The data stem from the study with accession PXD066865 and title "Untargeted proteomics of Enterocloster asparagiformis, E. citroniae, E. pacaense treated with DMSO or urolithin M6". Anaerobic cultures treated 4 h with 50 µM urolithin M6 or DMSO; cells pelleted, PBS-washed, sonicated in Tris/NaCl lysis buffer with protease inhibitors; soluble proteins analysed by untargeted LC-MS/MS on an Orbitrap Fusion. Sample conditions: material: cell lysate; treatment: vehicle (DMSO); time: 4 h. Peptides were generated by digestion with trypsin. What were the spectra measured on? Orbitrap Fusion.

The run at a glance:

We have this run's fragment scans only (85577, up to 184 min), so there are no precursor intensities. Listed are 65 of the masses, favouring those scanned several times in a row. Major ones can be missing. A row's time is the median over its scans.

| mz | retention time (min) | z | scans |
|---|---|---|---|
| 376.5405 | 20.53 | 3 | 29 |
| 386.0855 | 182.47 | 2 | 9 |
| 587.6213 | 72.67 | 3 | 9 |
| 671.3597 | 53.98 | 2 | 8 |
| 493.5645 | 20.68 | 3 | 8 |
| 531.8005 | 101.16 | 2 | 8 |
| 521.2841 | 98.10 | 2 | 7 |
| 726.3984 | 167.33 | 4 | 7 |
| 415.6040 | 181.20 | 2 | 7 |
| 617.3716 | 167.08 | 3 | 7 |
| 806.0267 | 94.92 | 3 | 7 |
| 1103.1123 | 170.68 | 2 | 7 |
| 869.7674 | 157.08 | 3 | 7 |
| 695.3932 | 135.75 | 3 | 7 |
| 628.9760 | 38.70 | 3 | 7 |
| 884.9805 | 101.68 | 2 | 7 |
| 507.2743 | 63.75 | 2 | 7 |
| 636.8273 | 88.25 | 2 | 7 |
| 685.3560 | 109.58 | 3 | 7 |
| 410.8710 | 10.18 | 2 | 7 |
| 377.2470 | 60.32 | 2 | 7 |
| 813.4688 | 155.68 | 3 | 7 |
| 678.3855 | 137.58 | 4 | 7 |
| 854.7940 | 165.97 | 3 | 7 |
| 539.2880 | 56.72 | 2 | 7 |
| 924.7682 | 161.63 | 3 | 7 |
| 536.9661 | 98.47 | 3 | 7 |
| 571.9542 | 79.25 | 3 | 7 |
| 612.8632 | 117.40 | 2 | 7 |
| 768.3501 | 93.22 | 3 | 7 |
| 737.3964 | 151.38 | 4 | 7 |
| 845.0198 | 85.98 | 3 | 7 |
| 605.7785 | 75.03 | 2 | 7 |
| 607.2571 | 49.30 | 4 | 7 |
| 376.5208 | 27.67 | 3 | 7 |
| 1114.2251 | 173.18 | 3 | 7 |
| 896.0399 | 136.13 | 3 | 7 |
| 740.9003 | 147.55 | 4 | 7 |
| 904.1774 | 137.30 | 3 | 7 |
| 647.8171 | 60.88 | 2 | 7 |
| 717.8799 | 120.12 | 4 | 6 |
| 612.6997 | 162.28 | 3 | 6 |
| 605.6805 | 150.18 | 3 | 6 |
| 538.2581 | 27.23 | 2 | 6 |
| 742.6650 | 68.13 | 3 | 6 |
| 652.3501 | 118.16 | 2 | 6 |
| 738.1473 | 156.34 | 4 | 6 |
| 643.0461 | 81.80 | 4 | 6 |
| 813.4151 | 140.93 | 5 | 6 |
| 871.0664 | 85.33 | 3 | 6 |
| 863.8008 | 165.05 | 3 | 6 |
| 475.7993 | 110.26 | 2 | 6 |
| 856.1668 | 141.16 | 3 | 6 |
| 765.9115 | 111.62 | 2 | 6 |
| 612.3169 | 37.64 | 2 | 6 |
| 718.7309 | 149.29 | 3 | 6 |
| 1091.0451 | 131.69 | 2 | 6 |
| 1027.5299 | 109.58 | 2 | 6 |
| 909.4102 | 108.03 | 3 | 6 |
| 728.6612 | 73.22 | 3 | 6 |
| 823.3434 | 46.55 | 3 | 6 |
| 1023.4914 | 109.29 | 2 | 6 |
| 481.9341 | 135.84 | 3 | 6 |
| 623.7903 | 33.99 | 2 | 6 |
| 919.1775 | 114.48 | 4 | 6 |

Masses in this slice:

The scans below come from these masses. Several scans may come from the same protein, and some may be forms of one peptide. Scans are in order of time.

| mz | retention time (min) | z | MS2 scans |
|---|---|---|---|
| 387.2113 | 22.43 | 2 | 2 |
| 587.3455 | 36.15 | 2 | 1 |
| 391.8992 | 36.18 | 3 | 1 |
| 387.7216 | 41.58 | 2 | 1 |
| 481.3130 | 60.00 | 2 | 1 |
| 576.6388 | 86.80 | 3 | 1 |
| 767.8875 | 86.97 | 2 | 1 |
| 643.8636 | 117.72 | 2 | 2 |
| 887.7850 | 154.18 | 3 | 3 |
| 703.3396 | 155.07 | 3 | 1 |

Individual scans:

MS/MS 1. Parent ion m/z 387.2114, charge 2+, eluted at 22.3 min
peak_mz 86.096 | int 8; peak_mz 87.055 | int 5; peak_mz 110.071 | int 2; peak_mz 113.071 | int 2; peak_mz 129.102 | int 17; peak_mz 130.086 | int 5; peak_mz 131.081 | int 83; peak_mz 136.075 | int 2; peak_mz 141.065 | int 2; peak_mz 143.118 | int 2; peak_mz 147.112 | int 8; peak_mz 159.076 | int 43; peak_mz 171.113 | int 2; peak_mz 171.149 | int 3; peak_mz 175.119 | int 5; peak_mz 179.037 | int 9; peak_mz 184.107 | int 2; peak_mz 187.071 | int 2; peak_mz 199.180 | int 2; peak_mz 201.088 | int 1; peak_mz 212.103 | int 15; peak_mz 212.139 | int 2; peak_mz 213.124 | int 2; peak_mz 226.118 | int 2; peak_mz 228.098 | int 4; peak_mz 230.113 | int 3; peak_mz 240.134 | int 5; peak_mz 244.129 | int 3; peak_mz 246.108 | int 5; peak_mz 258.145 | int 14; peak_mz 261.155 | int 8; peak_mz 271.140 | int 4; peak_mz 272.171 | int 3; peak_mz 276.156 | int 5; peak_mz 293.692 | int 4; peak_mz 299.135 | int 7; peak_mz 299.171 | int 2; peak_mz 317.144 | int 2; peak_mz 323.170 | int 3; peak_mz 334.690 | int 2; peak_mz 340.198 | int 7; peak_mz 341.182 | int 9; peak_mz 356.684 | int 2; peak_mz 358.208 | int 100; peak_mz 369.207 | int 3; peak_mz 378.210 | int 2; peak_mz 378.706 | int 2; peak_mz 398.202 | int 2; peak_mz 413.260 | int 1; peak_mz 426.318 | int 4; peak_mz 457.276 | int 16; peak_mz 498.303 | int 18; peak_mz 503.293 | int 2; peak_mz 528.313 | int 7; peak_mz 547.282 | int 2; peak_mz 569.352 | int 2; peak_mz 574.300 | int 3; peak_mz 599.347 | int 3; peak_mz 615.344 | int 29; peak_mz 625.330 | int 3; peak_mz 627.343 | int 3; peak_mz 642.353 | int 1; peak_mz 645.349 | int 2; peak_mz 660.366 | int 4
Matches:
1) SASAVPNK	99%
Source protein: Large ribosomal subunit protein uL11 (rplK, C0DBQ9, [Clostridium] asparagiforme)
Peak assignments: 87.055 -> immonium N; 129.102 -> y1-H2O; 130.086 -> y1-NH3; 131.081 -> a2; 141.065 -> b2-H2O; 143.118 -> internal-AV-CO; 147.112 -> y1; 159.076 -> b2; 171.113 -> internal-AV; 184.107 -> internal-PN-CO; 212.103 -> internal-PN; 228.098 -> b3-H2O; 230.113 -> internal-ASA; 240.134 -> internal-SAV-H2O; 244.129 -> y2-NH3; 246.108 -> b3; 258.145 -> internal-SAV; 261.155 -> y2; 299.135 -> b4-H2O; 299.171 -> y6-H2O++; 317.144 -> b4; 334.690 -> y7-H2O++; 340.198 -> y3-H2O; 341.182 -> y3-NH3; 358.208 -> y3; 398.202 -> b5-H2O; 457.276 -> y4; 528.313 -> y5; 615.344 -> y6

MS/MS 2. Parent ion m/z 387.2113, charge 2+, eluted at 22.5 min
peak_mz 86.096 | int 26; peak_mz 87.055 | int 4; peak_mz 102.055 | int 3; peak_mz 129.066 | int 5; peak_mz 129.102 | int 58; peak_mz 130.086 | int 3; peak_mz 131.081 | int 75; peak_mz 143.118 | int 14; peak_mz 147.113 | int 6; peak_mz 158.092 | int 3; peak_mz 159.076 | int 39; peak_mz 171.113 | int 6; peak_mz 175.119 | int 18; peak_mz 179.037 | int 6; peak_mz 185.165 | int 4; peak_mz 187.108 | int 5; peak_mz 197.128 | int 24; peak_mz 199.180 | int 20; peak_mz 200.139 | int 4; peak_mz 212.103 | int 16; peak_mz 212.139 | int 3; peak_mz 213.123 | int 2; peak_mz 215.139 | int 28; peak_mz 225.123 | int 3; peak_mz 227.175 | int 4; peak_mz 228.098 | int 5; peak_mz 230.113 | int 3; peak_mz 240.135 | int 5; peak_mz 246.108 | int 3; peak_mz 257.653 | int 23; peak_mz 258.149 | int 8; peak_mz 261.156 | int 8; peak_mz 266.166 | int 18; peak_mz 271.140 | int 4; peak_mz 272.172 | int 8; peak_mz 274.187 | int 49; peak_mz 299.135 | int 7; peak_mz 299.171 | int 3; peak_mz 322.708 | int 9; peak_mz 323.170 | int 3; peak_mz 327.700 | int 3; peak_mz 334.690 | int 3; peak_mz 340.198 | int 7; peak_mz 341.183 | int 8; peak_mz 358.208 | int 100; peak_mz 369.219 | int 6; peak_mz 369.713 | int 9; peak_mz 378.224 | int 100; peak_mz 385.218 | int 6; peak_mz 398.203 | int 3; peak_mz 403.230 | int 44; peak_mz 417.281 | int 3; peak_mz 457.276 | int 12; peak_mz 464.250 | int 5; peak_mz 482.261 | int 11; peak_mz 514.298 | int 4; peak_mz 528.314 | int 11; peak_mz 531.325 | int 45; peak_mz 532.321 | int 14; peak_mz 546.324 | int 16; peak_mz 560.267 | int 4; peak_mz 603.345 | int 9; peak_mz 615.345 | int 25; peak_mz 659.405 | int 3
Same precursor as scan 1 and at about the same time. Shared peaks include that scan's b2, b3, y1, y2, y3, y4, y5 and y6.
Matches:
1) SASAVPNK	99%
Source protein: Large ribosomal subunit protein uL11 (rplK, C0DBQ9, [Clostridium] asparagiforme)
Peak assignments: 87.055 -> immonium N; 129.102 -> y1-H2O; 130.086 -> y1-NH3; 131.081 -> a2; 147.113 -> y1; 159.076 -> b2; 212.103 -> internal-ASA-H2O; 228.098 -> b3-H2O; 230.113 -> internal-ASA; 246.108 -> b3; 261.156 -> y2; 299.135 -> b4-H2O; 299.171 -> y6-H2O++; 334.690 -> y7-H2O++; 340.198 -> y3-H2O; 341.183 -> y3-NH3; 358.208 -> y3; 398.203 -> b5-H2O; 457.276 -> y4; 528.314 -> y5; 615.345 -> y6

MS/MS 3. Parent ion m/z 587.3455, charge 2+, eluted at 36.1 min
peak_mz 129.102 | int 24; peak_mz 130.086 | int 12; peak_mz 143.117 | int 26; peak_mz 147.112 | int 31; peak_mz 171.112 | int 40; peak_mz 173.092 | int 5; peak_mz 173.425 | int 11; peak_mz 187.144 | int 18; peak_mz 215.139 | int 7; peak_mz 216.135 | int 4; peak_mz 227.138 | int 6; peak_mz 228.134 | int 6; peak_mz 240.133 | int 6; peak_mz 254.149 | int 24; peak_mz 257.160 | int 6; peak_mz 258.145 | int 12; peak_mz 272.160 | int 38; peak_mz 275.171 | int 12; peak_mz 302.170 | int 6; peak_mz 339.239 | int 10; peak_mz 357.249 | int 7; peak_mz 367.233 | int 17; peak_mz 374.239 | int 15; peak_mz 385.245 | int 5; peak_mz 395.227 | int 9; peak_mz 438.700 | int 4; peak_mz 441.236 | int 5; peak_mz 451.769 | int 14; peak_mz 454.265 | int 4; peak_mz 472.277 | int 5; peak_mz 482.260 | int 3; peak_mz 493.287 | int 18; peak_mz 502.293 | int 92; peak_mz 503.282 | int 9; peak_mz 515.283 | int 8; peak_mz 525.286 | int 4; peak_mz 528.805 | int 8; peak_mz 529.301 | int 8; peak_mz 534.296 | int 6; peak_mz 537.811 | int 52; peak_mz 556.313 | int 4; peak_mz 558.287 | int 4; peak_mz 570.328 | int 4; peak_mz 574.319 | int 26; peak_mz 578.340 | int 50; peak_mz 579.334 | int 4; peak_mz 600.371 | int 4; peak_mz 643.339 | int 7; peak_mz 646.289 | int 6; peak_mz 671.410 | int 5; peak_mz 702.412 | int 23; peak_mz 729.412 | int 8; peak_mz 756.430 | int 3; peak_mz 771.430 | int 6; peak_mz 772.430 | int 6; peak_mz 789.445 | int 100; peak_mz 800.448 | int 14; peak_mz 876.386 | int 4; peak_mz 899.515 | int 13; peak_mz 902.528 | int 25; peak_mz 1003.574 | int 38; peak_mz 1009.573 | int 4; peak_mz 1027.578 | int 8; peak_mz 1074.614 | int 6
Matches:
1) VATISKAEVQK	99%
Source protein: Large ribosomal subunit protein uL11 (rplK, C0DBQ9, [Clostridium] asparagiforme)
Peak assignments: 129.102 -> y1-H2O; 130.086 -> y1-NH3; 143.117 -> a2; 147.112 -> y1; 171.112 -> b2; 173.092 -> internal-AT; 187.144 -> internal-TI-CO; 215.139 -> internal-TI; 216.135 -> internal-SK; 228.134 -> internal-VQ; 254.149 -> b3-H2O; 257.160 -> y2-H2O; 258.145 -> y2-NH3; 272.160 -> b3; 275.171 -> y2; 302.170 -> internal-TIS; 357.249 -> a4; 367.233 -> b4-H2O; 374.239 -> y3; 385.245 -> b4; 395.227 -> y7++; 451.769 -> y8++; 454.265 -> b5-H2O; 472.277 -> b5; 493.287 -> y9-H2O++; 502.293 -> y9++; 503.282 -> y4; 528.805 -> y10-H2O++; 529.301 -> y10-NH3++; 537.811 -> y10++; 556.313 -> y5-H2O; 574.319 -> y5; 578.340 -> p-H2O++; 600.371 -> b6; 671.410 -> b7; 702.412 -> y6; 771.430 -> y7-H2O; 789.445 -> y7; 800.448 -> b8; 899.515 -> b9; 902.528 -> y8; 1003.574 -> y9; 1009.573 -> b10-H2O; 1027.578 -> b10; 1074.614 -> y10

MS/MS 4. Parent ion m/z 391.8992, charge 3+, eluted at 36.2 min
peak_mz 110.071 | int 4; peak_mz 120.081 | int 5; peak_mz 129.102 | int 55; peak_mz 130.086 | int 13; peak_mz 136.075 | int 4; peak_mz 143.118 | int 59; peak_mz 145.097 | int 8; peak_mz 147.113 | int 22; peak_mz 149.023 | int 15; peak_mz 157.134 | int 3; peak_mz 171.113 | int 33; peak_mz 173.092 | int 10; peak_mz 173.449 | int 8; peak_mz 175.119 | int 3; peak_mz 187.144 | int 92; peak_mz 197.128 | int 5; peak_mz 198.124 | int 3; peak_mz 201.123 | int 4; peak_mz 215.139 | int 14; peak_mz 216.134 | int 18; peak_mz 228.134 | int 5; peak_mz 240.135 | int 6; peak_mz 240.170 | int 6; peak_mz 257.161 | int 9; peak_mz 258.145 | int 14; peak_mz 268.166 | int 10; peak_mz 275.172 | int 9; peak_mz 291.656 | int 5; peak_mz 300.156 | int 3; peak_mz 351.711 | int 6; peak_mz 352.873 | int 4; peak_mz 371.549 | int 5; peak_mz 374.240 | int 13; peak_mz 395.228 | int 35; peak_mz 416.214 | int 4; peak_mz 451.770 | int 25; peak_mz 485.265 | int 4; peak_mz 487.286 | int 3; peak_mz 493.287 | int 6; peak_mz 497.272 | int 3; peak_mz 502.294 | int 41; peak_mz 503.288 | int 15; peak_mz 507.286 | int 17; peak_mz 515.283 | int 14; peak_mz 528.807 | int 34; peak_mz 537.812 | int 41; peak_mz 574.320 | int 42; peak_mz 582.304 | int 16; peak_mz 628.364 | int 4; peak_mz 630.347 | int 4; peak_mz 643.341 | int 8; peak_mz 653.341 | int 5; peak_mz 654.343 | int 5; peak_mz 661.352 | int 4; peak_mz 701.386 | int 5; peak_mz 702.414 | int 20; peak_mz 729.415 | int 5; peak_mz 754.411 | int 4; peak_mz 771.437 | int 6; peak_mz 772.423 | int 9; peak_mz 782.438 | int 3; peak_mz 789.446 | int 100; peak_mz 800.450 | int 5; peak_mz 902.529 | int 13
The same neutral mass as scan 3, in a different charge state and at about the same time. Shared peaks include that scan's y5, y6, y7, y7++, y8, y8++, y9++ and y10++.
Matches:
1) VATISKAEVQK	99%
Source protein: Large ribosomal subunit protein uL11 (rplK, C0DBQ9, [Clostridium] asparagiforme)
Peak assignments: 129.102 -> y1-H2O; 130.086 -> y1-NH3; 143.118 -> a2; 145.097 -> internal-AT-CO; 147.113 -> y1; 171.113 -> b2; 173.092 -> internal-AT; 187.144 -> internal-TI-CO; 197.128 -> internal-TI-H2O; 198.124 -> internal-SK-H2O; 201.123 -> internal-IS; 215.139 -> internal-TI; 216.134 -> internal-SK; 228.134 -> internal-VQ; 257.161 -> y2-H2O; 258.145 -> y2-NH3; 275.172 -> y2; 300.156 -> internal-AEV; 351.711 -> y6++; 374.240 -> y3; 395.228 -> y7++; 416.214 -> internal-SKAE; 451.770 -> y8++; 493.287 -> y9-H2O++; 502.294 -> y9++; 503.288 -> y4; 528.807 -> y10-H2O++; 537.812 -> y10++; 574.320 -> y5; 702.414 -> y6; 771.437 -> y7-H2O; 772.423 -> y7-NH3; 782.438 -> b8-H2O; 789.446 -> y7; 800.450 -> b8; 902.529 -> y8

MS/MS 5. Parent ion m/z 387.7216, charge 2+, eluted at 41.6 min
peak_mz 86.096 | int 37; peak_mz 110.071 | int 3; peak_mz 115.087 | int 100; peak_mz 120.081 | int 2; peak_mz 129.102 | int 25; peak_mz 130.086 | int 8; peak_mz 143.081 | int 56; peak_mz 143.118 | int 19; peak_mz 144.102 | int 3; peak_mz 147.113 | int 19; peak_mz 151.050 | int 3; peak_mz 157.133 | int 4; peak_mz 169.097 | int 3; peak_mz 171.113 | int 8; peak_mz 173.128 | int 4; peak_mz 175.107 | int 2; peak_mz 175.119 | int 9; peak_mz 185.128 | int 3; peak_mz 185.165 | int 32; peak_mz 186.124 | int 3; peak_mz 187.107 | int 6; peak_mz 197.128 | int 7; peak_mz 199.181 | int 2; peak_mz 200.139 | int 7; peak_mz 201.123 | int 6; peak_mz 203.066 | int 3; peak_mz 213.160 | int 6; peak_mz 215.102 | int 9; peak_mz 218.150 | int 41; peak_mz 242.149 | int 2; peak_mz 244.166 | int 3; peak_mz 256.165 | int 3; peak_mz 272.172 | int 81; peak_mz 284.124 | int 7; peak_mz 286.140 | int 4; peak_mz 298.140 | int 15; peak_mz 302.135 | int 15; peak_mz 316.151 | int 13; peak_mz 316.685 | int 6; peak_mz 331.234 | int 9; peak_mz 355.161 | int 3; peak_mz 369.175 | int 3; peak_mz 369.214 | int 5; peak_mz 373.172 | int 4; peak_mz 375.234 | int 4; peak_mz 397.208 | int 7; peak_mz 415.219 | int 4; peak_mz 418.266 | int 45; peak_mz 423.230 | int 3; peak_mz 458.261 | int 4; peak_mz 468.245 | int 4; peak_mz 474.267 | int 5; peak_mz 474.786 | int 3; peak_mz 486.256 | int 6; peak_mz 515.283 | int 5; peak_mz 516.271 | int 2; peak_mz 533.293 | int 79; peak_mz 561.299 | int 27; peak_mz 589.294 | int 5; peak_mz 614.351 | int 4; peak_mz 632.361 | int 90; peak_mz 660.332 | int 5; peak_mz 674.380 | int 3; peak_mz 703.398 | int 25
Matches:
1) AAVDSLAK	99%
Source protein: Cobalt chelatase (CbiK) (cbiK, C0DC39, [Clostridium] asparagiforme)
Peak assignments: 86.096 -> immonium L/I; 115.087 -> a2; 129.102 -> y1-H2O; 130.086 -> y1-NH3; 143.081 -> b2; 143.118 -> internal-AV-CO; 147.113 -> y1; 157.133 -> internal-LA-CO; 171.113 -> internal-AV; 185.128 -> internal-LA; 187.107 -> internal-VD-CO; 200.139 -> y2-H2O; 201.123 -> y2-NH3; 203.066 -> internal-DS; 215.102 -> internal-VD; 218.150 -> y2; 242.149 -> b3; 284.124 -> internal-VDS-H2O; 286.140 -> internal-AVD; 298.140 -> internal-DSL-H2O; 302.135 -> internal-VDS; 316.151 -> internal-DSL; 316.685 -> y6++; 331.234 -> y3; 373.172 -> internal-AVDS; 415.219 -> internal-VDSL; 418.266 -> y4; 515.283 -> y5-H2O; 516.271 -> y5-NH3; 533.293 -> y5; 614.351 -> y6-H2O; 632.361 -> y6; 703.398 -> y7

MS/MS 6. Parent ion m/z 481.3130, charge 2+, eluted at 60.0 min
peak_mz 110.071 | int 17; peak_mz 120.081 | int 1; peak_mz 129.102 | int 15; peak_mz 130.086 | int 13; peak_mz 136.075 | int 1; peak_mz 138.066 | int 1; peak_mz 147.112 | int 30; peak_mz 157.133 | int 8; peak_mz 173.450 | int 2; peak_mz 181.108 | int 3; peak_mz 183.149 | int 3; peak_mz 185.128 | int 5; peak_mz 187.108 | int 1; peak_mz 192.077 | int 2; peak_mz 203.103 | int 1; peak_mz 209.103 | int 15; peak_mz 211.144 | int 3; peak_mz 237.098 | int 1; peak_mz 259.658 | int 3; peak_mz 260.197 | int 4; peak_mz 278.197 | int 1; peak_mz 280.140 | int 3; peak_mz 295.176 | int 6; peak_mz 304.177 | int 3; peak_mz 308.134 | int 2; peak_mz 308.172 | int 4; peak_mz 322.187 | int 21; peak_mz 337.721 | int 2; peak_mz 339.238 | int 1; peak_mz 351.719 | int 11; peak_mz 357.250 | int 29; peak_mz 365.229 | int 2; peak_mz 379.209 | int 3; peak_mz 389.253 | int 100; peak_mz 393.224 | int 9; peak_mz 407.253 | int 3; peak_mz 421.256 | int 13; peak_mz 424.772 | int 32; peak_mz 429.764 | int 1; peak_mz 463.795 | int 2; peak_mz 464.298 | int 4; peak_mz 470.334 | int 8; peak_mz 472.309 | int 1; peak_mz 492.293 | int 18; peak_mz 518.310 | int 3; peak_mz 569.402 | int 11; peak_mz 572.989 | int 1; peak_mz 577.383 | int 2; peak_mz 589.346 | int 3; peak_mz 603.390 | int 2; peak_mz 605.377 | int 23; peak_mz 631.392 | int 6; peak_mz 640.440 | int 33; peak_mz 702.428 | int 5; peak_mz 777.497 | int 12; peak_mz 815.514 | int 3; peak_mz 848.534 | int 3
Matches:
1) IAHAVLPIK	99%
Source protein: Glycerol uptake facilitator protein (ABID13_002564, A0A3E2VDA3, Enterocloster citroniae)
Peak assignments: 110.071 -> immonium H; 129.102 -> y1-H2O; 130.086 -> y1-NH3; 147.112 -> y1; 157.133 -> a2; 181.108 -> internal-AH-CO; 183.149 -> internal-LP-CO; 185.128 -> b2; 209.103 -> internal-AH; 211.144 -> internal-LP; 260.197 -> y2; 280.140 -> internal-AHA; 304.177 -> b3-H2O; 308.172 -> internal-HAV; 322.187 -> b3; 339.238 -> y3-H2O; 351.719 -> b7++; 357.250 -> y3; 365.229 -> a4; 379.209 -> internal-AHAV; 389.253 -> y7++; 393.224 -> b4; 421.256 -> internal-HAVL; 424.772 -> y8++; 464.298 -> a5; 470.334 -> y4; 472.309 -> p-H2O++; 492.293 -> b5; 569.402 -> y5; 577.383 -> a6; 605.377 -> b6; 640.440 -> y6; 702.428 -> b7; 777.497 -> y7; 815.514 -> b8; 848.534 -> y8

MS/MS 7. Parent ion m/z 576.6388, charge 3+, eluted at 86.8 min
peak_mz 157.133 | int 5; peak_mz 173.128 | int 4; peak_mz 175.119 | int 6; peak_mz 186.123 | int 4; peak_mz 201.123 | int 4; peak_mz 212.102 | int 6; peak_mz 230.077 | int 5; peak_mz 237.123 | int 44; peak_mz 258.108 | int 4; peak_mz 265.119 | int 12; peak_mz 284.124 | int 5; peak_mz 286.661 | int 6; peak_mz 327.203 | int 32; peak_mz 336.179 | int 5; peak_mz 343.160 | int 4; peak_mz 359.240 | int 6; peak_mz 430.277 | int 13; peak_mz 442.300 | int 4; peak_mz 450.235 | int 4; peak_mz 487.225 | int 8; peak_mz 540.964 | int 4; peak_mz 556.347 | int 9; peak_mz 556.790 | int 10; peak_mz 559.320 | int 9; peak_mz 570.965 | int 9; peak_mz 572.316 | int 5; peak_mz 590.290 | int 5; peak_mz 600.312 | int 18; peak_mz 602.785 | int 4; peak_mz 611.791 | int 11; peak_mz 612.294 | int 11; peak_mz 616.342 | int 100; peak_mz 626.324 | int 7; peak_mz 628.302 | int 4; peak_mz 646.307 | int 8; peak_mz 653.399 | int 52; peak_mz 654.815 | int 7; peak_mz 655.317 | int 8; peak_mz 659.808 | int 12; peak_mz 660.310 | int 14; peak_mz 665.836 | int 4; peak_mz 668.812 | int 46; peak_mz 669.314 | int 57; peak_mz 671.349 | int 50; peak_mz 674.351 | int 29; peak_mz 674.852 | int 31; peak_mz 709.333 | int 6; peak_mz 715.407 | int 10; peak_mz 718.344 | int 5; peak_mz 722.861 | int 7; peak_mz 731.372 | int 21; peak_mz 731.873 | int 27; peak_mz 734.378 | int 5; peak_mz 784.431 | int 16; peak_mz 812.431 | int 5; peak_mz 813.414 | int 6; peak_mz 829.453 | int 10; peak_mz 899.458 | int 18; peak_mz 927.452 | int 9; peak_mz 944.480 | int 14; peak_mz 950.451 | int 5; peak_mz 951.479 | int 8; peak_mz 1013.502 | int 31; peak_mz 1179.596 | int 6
Matches:
1) TRDNIAIDNVGEALAR	99%
Source protein: Cobalt chelatase (CbiK) (cbiK, C0DC39, [Clostridium] asparagiforme)
Peak assignments: 175.119 -> y1; 258.108 -> internal-GEA; 336.179 -> b6++; 343.160 -> internal-DNI; 359.240 -> y3; 430.277 -> y4; 450.235 -> b8++; 487.225 -> b4; 556.790 -> b10++; 559.320 -> y5; 570.965 -> p-NH3+++; 572.316 -> a5; 600.312 -> b5; 616.342 -> y6; 671.349 -> b6; 715.407 -> y7; 784.431 -> b7; 812.431 -> y8-NH3; 829.453 -> y8; 899.458 -> b8; 927.452 -> y9-NH3; 944.480 -> y9; 1013.502 -> b9

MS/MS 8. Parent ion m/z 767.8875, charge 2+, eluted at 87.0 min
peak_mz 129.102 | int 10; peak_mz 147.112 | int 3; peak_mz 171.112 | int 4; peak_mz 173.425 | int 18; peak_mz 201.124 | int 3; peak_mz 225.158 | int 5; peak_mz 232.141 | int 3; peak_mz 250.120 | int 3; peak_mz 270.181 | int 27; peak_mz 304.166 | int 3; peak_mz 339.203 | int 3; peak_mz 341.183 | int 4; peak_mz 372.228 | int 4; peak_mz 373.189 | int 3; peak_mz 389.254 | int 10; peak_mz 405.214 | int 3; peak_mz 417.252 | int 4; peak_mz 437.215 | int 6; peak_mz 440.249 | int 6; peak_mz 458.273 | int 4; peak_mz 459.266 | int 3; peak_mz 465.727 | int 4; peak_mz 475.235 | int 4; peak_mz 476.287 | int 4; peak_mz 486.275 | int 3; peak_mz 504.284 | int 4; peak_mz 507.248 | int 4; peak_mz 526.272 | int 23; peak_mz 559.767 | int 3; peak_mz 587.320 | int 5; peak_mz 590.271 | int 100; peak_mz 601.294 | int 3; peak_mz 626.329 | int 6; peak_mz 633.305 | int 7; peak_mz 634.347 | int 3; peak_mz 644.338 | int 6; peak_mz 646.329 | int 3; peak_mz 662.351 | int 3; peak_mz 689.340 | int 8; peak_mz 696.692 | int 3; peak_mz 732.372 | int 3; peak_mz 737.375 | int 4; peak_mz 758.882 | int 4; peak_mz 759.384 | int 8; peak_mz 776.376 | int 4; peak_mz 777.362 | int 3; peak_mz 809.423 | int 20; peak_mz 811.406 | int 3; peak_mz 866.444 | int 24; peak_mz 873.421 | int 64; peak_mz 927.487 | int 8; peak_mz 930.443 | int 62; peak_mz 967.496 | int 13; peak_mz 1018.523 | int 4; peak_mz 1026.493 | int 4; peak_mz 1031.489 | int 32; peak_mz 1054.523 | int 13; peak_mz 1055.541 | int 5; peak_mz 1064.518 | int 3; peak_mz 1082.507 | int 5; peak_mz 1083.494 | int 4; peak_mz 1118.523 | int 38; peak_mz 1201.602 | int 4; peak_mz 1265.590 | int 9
Matches:
1) LGVFSTGPSVPNM[+15.9949]GR	99%
Source protein: Glycerol uptake facilitator protein (ABID13_002564, A0A3E2VDA3, Enterocloster citroniae)
Peak assignments: 171.112 -> b2; 232.141 -> y2; 270.181 -> b3; 304.166 -> internal-GVF; 341.183 -> internal-GPSV; 389.254 -> a4; 405.214 -> y8-CH4SO++; 417.252 -> b4; 437.215 -> y8++; 465.727 -> y9++; 476.287 -> a5; 486.275 -> b5-H2O; 504.284 -> b5; 507.248 -> y10-H2O++; 526.272 -> y5-CH4SO; 559.767 -> y11++; 587.320 -> b6-H2O; 590.271 -> y5; 633.305 -> y12++; 644.338 -> b7-H2O; 662.351 -> b7; 689.340 -> y6; 758.882 -> p-H2O++; 759.384 -> p-NH3++; 776.376 -> y7; 809.423 -> y8-CH4SO; 866.444 -> y9-CH4SO; 873.421 -> y8; 927.487 -> b10-H2O; 930.443 -> y9; 967.496 -> y10-CH4SO; 1031.489 -> y10; 1054.523 -> y11-CH4SO; 1118.523 -> y11; 1201.602 -> y12-CH4SO; 1265.590 -> y12

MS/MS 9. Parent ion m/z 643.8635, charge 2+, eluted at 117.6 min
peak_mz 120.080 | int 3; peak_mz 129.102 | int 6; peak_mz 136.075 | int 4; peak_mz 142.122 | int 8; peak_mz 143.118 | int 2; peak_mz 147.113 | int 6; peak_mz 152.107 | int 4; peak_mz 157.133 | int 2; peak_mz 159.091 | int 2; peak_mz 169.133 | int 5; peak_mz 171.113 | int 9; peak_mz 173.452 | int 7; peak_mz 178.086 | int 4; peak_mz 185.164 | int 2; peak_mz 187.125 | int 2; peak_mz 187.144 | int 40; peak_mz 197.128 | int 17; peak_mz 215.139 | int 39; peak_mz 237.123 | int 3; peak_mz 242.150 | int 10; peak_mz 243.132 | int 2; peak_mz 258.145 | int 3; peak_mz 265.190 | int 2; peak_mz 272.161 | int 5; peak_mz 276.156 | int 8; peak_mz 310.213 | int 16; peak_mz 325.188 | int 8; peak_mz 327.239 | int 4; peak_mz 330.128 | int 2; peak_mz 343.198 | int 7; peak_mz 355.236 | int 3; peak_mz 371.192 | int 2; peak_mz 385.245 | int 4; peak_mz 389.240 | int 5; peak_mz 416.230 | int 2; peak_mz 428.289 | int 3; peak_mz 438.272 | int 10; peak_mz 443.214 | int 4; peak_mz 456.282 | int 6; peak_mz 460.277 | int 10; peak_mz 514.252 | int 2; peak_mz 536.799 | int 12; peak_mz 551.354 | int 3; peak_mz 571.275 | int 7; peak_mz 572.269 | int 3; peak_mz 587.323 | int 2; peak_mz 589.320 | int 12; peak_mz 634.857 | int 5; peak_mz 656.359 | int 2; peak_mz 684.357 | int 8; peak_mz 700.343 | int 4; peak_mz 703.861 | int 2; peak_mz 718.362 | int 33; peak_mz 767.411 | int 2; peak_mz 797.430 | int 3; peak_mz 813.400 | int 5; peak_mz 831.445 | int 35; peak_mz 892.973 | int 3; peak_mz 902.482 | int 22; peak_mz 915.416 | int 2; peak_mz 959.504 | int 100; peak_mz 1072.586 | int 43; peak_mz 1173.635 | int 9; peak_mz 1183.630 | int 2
Matches:
1) LTIGAIEEAIEK	99%
Source protein: Cobalt chelatase (CbiK) (cbiK, C0DC39, [Clostridium] asparagiforme)
Peak assignments: 129.102 -> y1-H2O; 143.118 -> internal-IG-CO; 147.113 -> y1; 171.113 -> internal-IG; 187.144 -> a2; 197.128 -> b2-H2O; 215.139 -> b2; 242.150 -> internal-IGA; 243.132 -> internal-IE; 258.145 -> y2-H2O; 272.161 -> internal-TIG; 276.156 -> y2; 310.213 -> b3-H2O; 330.128 -> internal-EEA; 343.198 -> internal-TIGA; 355.236 -> internal-IGAI; 371.192 -> internal-GAIE; 385.245 -> b4; 389.240 -> y3; 416.230 -> y7++; 428.289 -> a5; 438.272 -> b5-H2O; 443.214 -> internal-AIEE; 456.282 -> b5; 460.277 -> y4; 536.799 -> y10++; 551.354 -> b6-H2O; 587.323 -> y11++; 589.320 -> y5; 634.857 -> p-H2O++; 718.362 -> y6; 831.445 -> y7; 902.482 -> y8; 959.504 -> y9; 1072.586 -> y10; 1173.635 -> y11

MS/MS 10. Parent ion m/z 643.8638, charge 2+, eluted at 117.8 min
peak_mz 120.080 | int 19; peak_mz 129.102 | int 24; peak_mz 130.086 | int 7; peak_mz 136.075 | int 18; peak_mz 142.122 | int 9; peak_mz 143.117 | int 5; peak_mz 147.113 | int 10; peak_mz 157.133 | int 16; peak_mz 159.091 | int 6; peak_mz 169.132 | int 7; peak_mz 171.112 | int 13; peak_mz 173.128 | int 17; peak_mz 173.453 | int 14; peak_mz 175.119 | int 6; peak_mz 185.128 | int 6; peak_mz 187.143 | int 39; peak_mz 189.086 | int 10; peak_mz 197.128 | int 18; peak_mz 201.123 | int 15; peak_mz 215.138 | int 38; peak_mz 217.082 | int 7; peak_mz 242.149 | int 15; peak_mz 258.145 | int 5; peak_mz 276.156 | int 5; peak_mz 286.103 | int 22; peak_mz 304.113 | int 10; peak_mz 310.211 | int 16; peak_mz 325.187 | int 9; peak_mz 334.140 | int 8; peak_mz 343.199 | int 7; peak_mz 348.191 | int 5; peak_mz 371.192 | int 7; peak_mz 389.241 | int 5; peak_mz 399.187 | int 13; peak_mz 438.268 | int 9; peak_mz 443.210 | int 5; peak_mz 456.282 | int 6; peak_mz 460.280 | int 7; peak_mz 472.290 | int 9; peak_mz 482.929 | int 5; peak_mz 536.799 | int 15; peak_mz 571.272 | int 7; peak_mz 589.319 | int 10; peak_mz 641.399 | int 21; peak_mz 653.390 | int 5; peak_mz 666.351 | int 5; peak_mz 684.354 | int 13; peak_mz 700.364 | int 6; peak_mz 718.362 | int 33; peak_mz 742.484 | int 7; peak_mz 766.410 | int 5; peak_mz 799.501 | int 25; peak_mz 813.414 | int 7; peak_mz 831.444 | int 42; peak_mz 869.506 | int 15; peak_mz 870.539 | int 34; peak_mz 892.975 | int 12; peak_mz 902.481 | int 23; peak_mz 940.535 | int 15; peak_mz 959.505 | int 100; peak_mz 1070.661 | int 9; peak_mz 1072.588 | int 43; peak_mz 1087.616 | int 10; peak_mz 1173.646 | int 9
The same precursor as scan 9 and at about the same time. Recurring here: scan 9's y5, y6, y7, y8, y9, y10, y10++ and y11.
Matches:
1) LTIGAIEEAIEK	99%
Source protein: Cobalt chelatase (CbiK) (cbiK, C0DC39, [Clostridium] asparagiforme)
Peak assignments: 129.102 -> y1-H2O; 130.086 -> y1-NH3; 143.117 -> internal-IG-CO; 147.113 -> y1; 157.133 -> internal-AI-CO; 171.112 -> internal-IG; 185.128 -> internal-AI; 187.143 -> a2; 197.128 -> b2-H2O; 215.138 -> b2; 242.149 -> internal-IGA; 258.145 -> y2-H2O; 276.156 -> y2; 310.211 -> b3-H2O; 343.199 -> internal-TIGA; 371.192 -> internal-GAIE; 389.241 -> y3; 438.268 -> b5-H2O; 456.282 -> b5; 460.280 -> y4; 536.799 -> y10++; 589.319 -> y5; 718.362 -> y6; 831.444 -> y7; 902.481 -> y8; 959.505 -> y9; 1072.588 -> y10; 1173.646 -> y11

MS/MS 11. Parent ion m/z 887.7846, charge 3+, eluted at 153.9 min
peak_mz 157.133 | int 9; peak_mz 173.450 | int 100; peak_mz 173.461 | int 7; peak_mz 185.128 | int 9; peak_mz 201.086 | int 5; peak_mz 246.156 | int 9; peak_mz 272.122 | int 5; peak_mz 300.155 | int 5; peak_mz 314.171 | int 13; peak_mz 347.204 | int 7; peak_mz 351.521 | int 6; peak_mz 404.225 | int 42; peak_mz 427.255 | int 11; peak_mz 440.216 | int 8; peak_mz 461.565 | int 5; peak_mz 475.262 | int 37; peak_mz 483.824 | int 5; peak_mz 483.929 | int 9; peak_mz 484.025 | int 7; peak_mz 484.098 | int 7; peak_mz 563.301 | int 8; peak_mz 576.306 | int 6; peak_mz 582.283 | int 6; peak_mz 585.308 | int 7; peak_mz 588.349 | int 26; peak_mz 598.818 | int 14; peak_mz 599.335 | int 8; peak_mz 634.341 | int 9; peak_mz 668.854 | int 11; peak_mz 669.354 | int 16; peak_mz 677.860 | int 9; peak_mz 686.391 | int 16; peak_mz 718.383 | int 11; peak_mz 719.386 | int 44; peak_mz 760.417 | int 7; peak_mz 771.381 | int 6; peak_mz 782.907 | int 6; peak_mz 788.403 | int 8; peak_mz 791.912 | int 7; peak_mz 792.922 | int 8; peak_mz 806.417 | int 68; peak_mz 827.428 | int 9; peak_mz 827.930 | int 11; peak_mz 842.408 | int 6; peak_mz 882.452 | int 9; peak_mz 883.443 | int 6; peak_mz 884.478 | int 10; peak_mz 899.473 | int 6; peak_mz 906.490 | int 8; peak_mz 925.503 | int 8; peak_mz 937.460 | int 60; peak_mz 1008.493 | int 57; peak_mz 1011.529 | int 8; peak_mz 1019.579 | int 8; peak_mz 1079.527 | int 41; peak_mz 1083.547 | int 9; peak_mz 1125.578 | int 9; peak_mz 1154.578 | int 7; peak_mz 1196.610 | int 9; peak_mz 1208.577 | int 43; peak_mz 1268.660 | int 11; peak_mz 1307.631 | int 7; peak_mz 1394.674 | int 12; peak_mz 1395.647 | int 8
Matches:
1) IAELKMPDLNAASVEAAMSMIAGTAR	99%
Source protein: Large ribosomal subunit protein uL11 (rplK, C0DBQ9, [Clostridium] asparagiforme)
Peak assignments: 157.133 -> a2; 185.128 -> b2; 201.086 -> internal-AE; 246.156 -> y2; 272.122 -> internal-EAA; 300.155 -> internal-VEA; 314.171 -> b3; 347.204 -> y3; 404.225 -> y4; 427.255 -> b4; 440.216 -> internal-PDLN; 475.262 -> y5; 563.301 -> b10++; 582.283 -> internal-PDLNAA; 588.349 -> y6; 598.818 -> b11++; 634.341 -> b12++; 668.854 -> b13-H2O++; 669.354 -> b13-H2O++ M+1; 677.860 -> b13++; 686.391 -> b6; 718.383 -> b14-H2O++; 719.386 -> y7; 782.907 -> b15-H2O++; 788.403 -> y8-H2O; 791.912 -> b15++; 806.417 -> y8; 827.428 -> b16++; 827.930 -> b16++ M+1; 882.452 -> y18++; 937.460 -> y9; 1008.493 -> y10; 1079.527 -> y11; 1208.577 -> y12; 1307.631 -> y13; 1394.674 -> y14

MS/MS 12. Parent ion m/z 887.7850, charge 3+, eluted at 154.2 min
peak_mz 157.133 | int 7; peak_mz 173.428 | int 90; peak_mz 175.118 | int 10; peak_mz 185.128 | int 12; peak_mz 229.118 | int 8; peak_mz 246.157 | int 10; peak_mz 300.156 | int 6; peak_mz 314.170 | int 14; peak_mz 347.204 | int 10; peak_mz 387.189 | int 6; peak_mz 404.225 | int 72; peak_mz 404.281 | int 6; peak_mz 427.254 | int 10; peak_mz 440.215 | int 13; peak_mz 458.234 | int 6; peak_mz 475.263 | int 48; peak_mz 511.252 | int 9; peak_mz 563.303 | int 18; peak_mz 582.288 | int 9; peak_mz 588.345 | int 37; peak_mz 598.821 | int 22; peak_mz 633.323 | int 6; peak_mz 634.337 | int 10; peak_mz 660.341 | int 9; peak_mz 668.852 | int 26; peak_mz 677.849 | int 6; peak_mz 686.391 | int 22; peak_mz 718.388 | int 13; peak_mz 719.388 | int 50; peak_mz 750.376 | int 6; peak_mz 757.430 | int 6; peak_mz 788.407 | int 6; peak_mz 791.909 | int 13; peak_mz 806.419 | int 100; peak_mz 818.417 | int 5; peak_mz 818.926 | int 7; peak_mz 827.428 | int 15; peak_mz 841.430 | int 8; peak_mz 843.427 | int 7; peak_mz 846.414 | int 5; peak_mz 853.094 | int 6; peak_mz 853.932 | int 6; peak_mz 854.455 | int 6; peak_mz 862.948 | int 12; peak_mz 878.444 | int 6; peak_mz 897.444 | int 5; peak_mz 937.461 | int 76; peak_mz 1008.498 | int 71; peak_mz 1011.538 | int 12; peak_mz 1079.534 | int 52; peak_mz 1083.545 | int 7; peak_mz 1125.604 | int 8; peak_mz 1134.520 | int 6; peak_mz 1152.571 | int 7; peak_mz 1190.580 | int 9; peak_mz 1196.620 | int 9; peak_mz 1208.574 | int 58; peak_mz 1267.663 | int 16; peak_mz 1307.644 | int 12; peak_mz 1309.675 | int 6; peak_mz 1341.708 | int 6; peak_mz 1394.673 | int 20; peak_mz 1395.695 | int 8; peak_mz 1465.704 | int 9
The same precursor as scan 11 and at about the same time. Shared peaks include that scan's y7, y8, y9, y10, y11, y12, y13 and y14.
Matches:
1) IAELKMPDLNAASVEAAMSMIAGTAR	99%
Source protein: Large ribosomal subunit protein uL11 (rplK, C0DBQ9, [Clostridium] asparagiforme)
Peak assignments: 157.133 -> a2; 175.118 -> y1; 185.128 -> b2; 229.118 -> internal-DL; 246.157 -> y2; 300.156 -> internal-VEA; 314.170 -> b3; 347.204 -> y3; 387.189 -> internal-ASVE; 404.225 -> y4; 427.254 -> b4; 440.215 -> internal-PDLN; 458.234 -> y5-NH3; 475.263 -> y5; 511.252 -> internal-PDLNA; 563.303 -> b10++; 582.288 -> internal-PDLNAA; 588.345 -> y6; 598.821 -> b11++; 634.337 -> b12++; 668.852 -> b13-H2O++; 677.849 -> b13++; 686.391 -> b6; 718.388 -> b14-H2O++; 719.388 -> y7; 788.407 -> y8-H2O; 791.909 -> b15++; 806.419 -> y8; 818.417 -> b16-H2O++; 818.926 -> b16-NH3++; 827.428 -> b16++; 853.932 -> b17-H2O++; 862.948 -> b17++; 937.461 -> y9; 1008.498 -> y10; 1079.534 -> y11; 1125.604 -> b10; 1190.580 -> y12-H2O; 1196.620 -> b11; 1208.574 -> y12; 1267.663 -> b12; 1307.644 -> y13; 1394.673 -> y14; 1465.704 -> y15

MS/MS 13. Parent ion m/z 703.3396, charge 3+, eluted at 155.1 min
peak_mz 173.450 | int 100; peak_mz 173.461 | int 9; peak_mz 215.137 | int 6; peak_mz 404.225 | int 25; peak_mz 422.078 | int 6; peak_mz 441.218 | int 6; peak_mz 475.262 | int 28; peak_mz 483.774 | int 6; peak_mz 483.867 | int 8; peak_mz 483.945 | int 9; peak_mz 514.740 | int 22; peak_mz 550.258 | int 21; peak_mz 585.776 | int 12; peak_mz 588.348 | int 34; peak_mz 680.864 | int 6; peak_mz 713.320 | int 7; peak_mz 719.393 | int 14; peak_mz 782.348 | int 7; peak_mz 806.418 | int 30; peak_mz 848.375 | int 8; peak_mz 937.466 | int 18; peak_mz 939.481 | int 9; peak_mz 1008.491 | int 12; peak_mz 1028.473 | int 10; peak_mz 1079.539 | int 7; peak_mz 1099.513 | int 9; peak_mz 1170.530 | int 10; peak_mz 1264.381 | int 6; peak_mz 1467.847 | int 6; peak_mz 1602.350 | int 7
Matches:
1) MPDLNAASVEAAMSMIAGTAR with an M+1 precursor	90%
Source protein: Large ribosomal subunit protein uL11 (rplK, C0DBQ9, [Clostridium] asparagiforme)
Peak assignments: 404.225 -> y4; 475.262 -> y5; 588.348 -> y6; 713.320 -> b7; 719.393 -> y7; 782.348 -> b8-H2O; 806.418 -> y8; 937.466 -> y9; 1008.491 -> y10; 1028.473 -> b10; 1079.539 -> y11; 1099.513 -> b11; 1170.530 -> b12

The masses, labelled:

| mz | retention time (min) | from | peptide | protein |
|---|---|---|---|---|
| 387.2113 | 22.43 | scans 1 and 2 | SASAVPNK | rplK |
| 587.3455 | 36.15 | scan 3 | VATISKAEVQK | rplK |
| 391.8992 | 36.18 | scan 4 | VATISKAEVQK | rplK |
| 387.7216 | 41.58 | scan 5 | AAVDSLAK | cbiK |
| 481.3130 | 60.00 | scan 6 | IAHAVLPIK | Glycerol uptake facilitator protein (A0A3E2VDA3) |
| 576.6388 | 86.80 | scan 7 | TRDNIAIDNVGEALAR | cbiK |
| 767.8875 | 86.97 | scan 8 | LGVFSTGPSVPNM[+15.9949]GR | Glycerol uptake facilitator protein (A0A3E2VDA3) |
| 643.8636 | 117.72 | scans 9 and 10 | LTIGAIEEAIEK | cbiK |
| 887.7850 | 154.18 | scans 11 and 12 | IAELKMPDLNAASVEAAMSMIAGTAR | rplK |
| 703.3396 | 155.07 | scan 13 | MPDLNAASVEAAMSMIAGTAR with an M+1 precursor | rplK |

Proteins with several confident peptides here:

- Scans 1, 2, 3, 4, 11, 12 and 13: 4 peptides of Large ribosomal subunit protein uL11 (rplK, C0DBQ9, [Clostridium] asparagiforme). These scans cover residues 87-94 and 97-133 of its 141 residues.
- Scans 5, 7, 9 and 10: 3 peptides of Cobalt chelatase (CbiK) (cbiK, C0DC39, [Clostridium] asparagiforme). These scans cover residues 57-68, 90-105 and 293-300 of its 300 residues.
- Scans 6 and 8: 2 peptides of Glycerol uptake facilitator protein (ABID13_002564, A0A3E2VDA3, Enterocloster citroniae). These scans cover residues 118-132 and 195-203 of its 237 residues.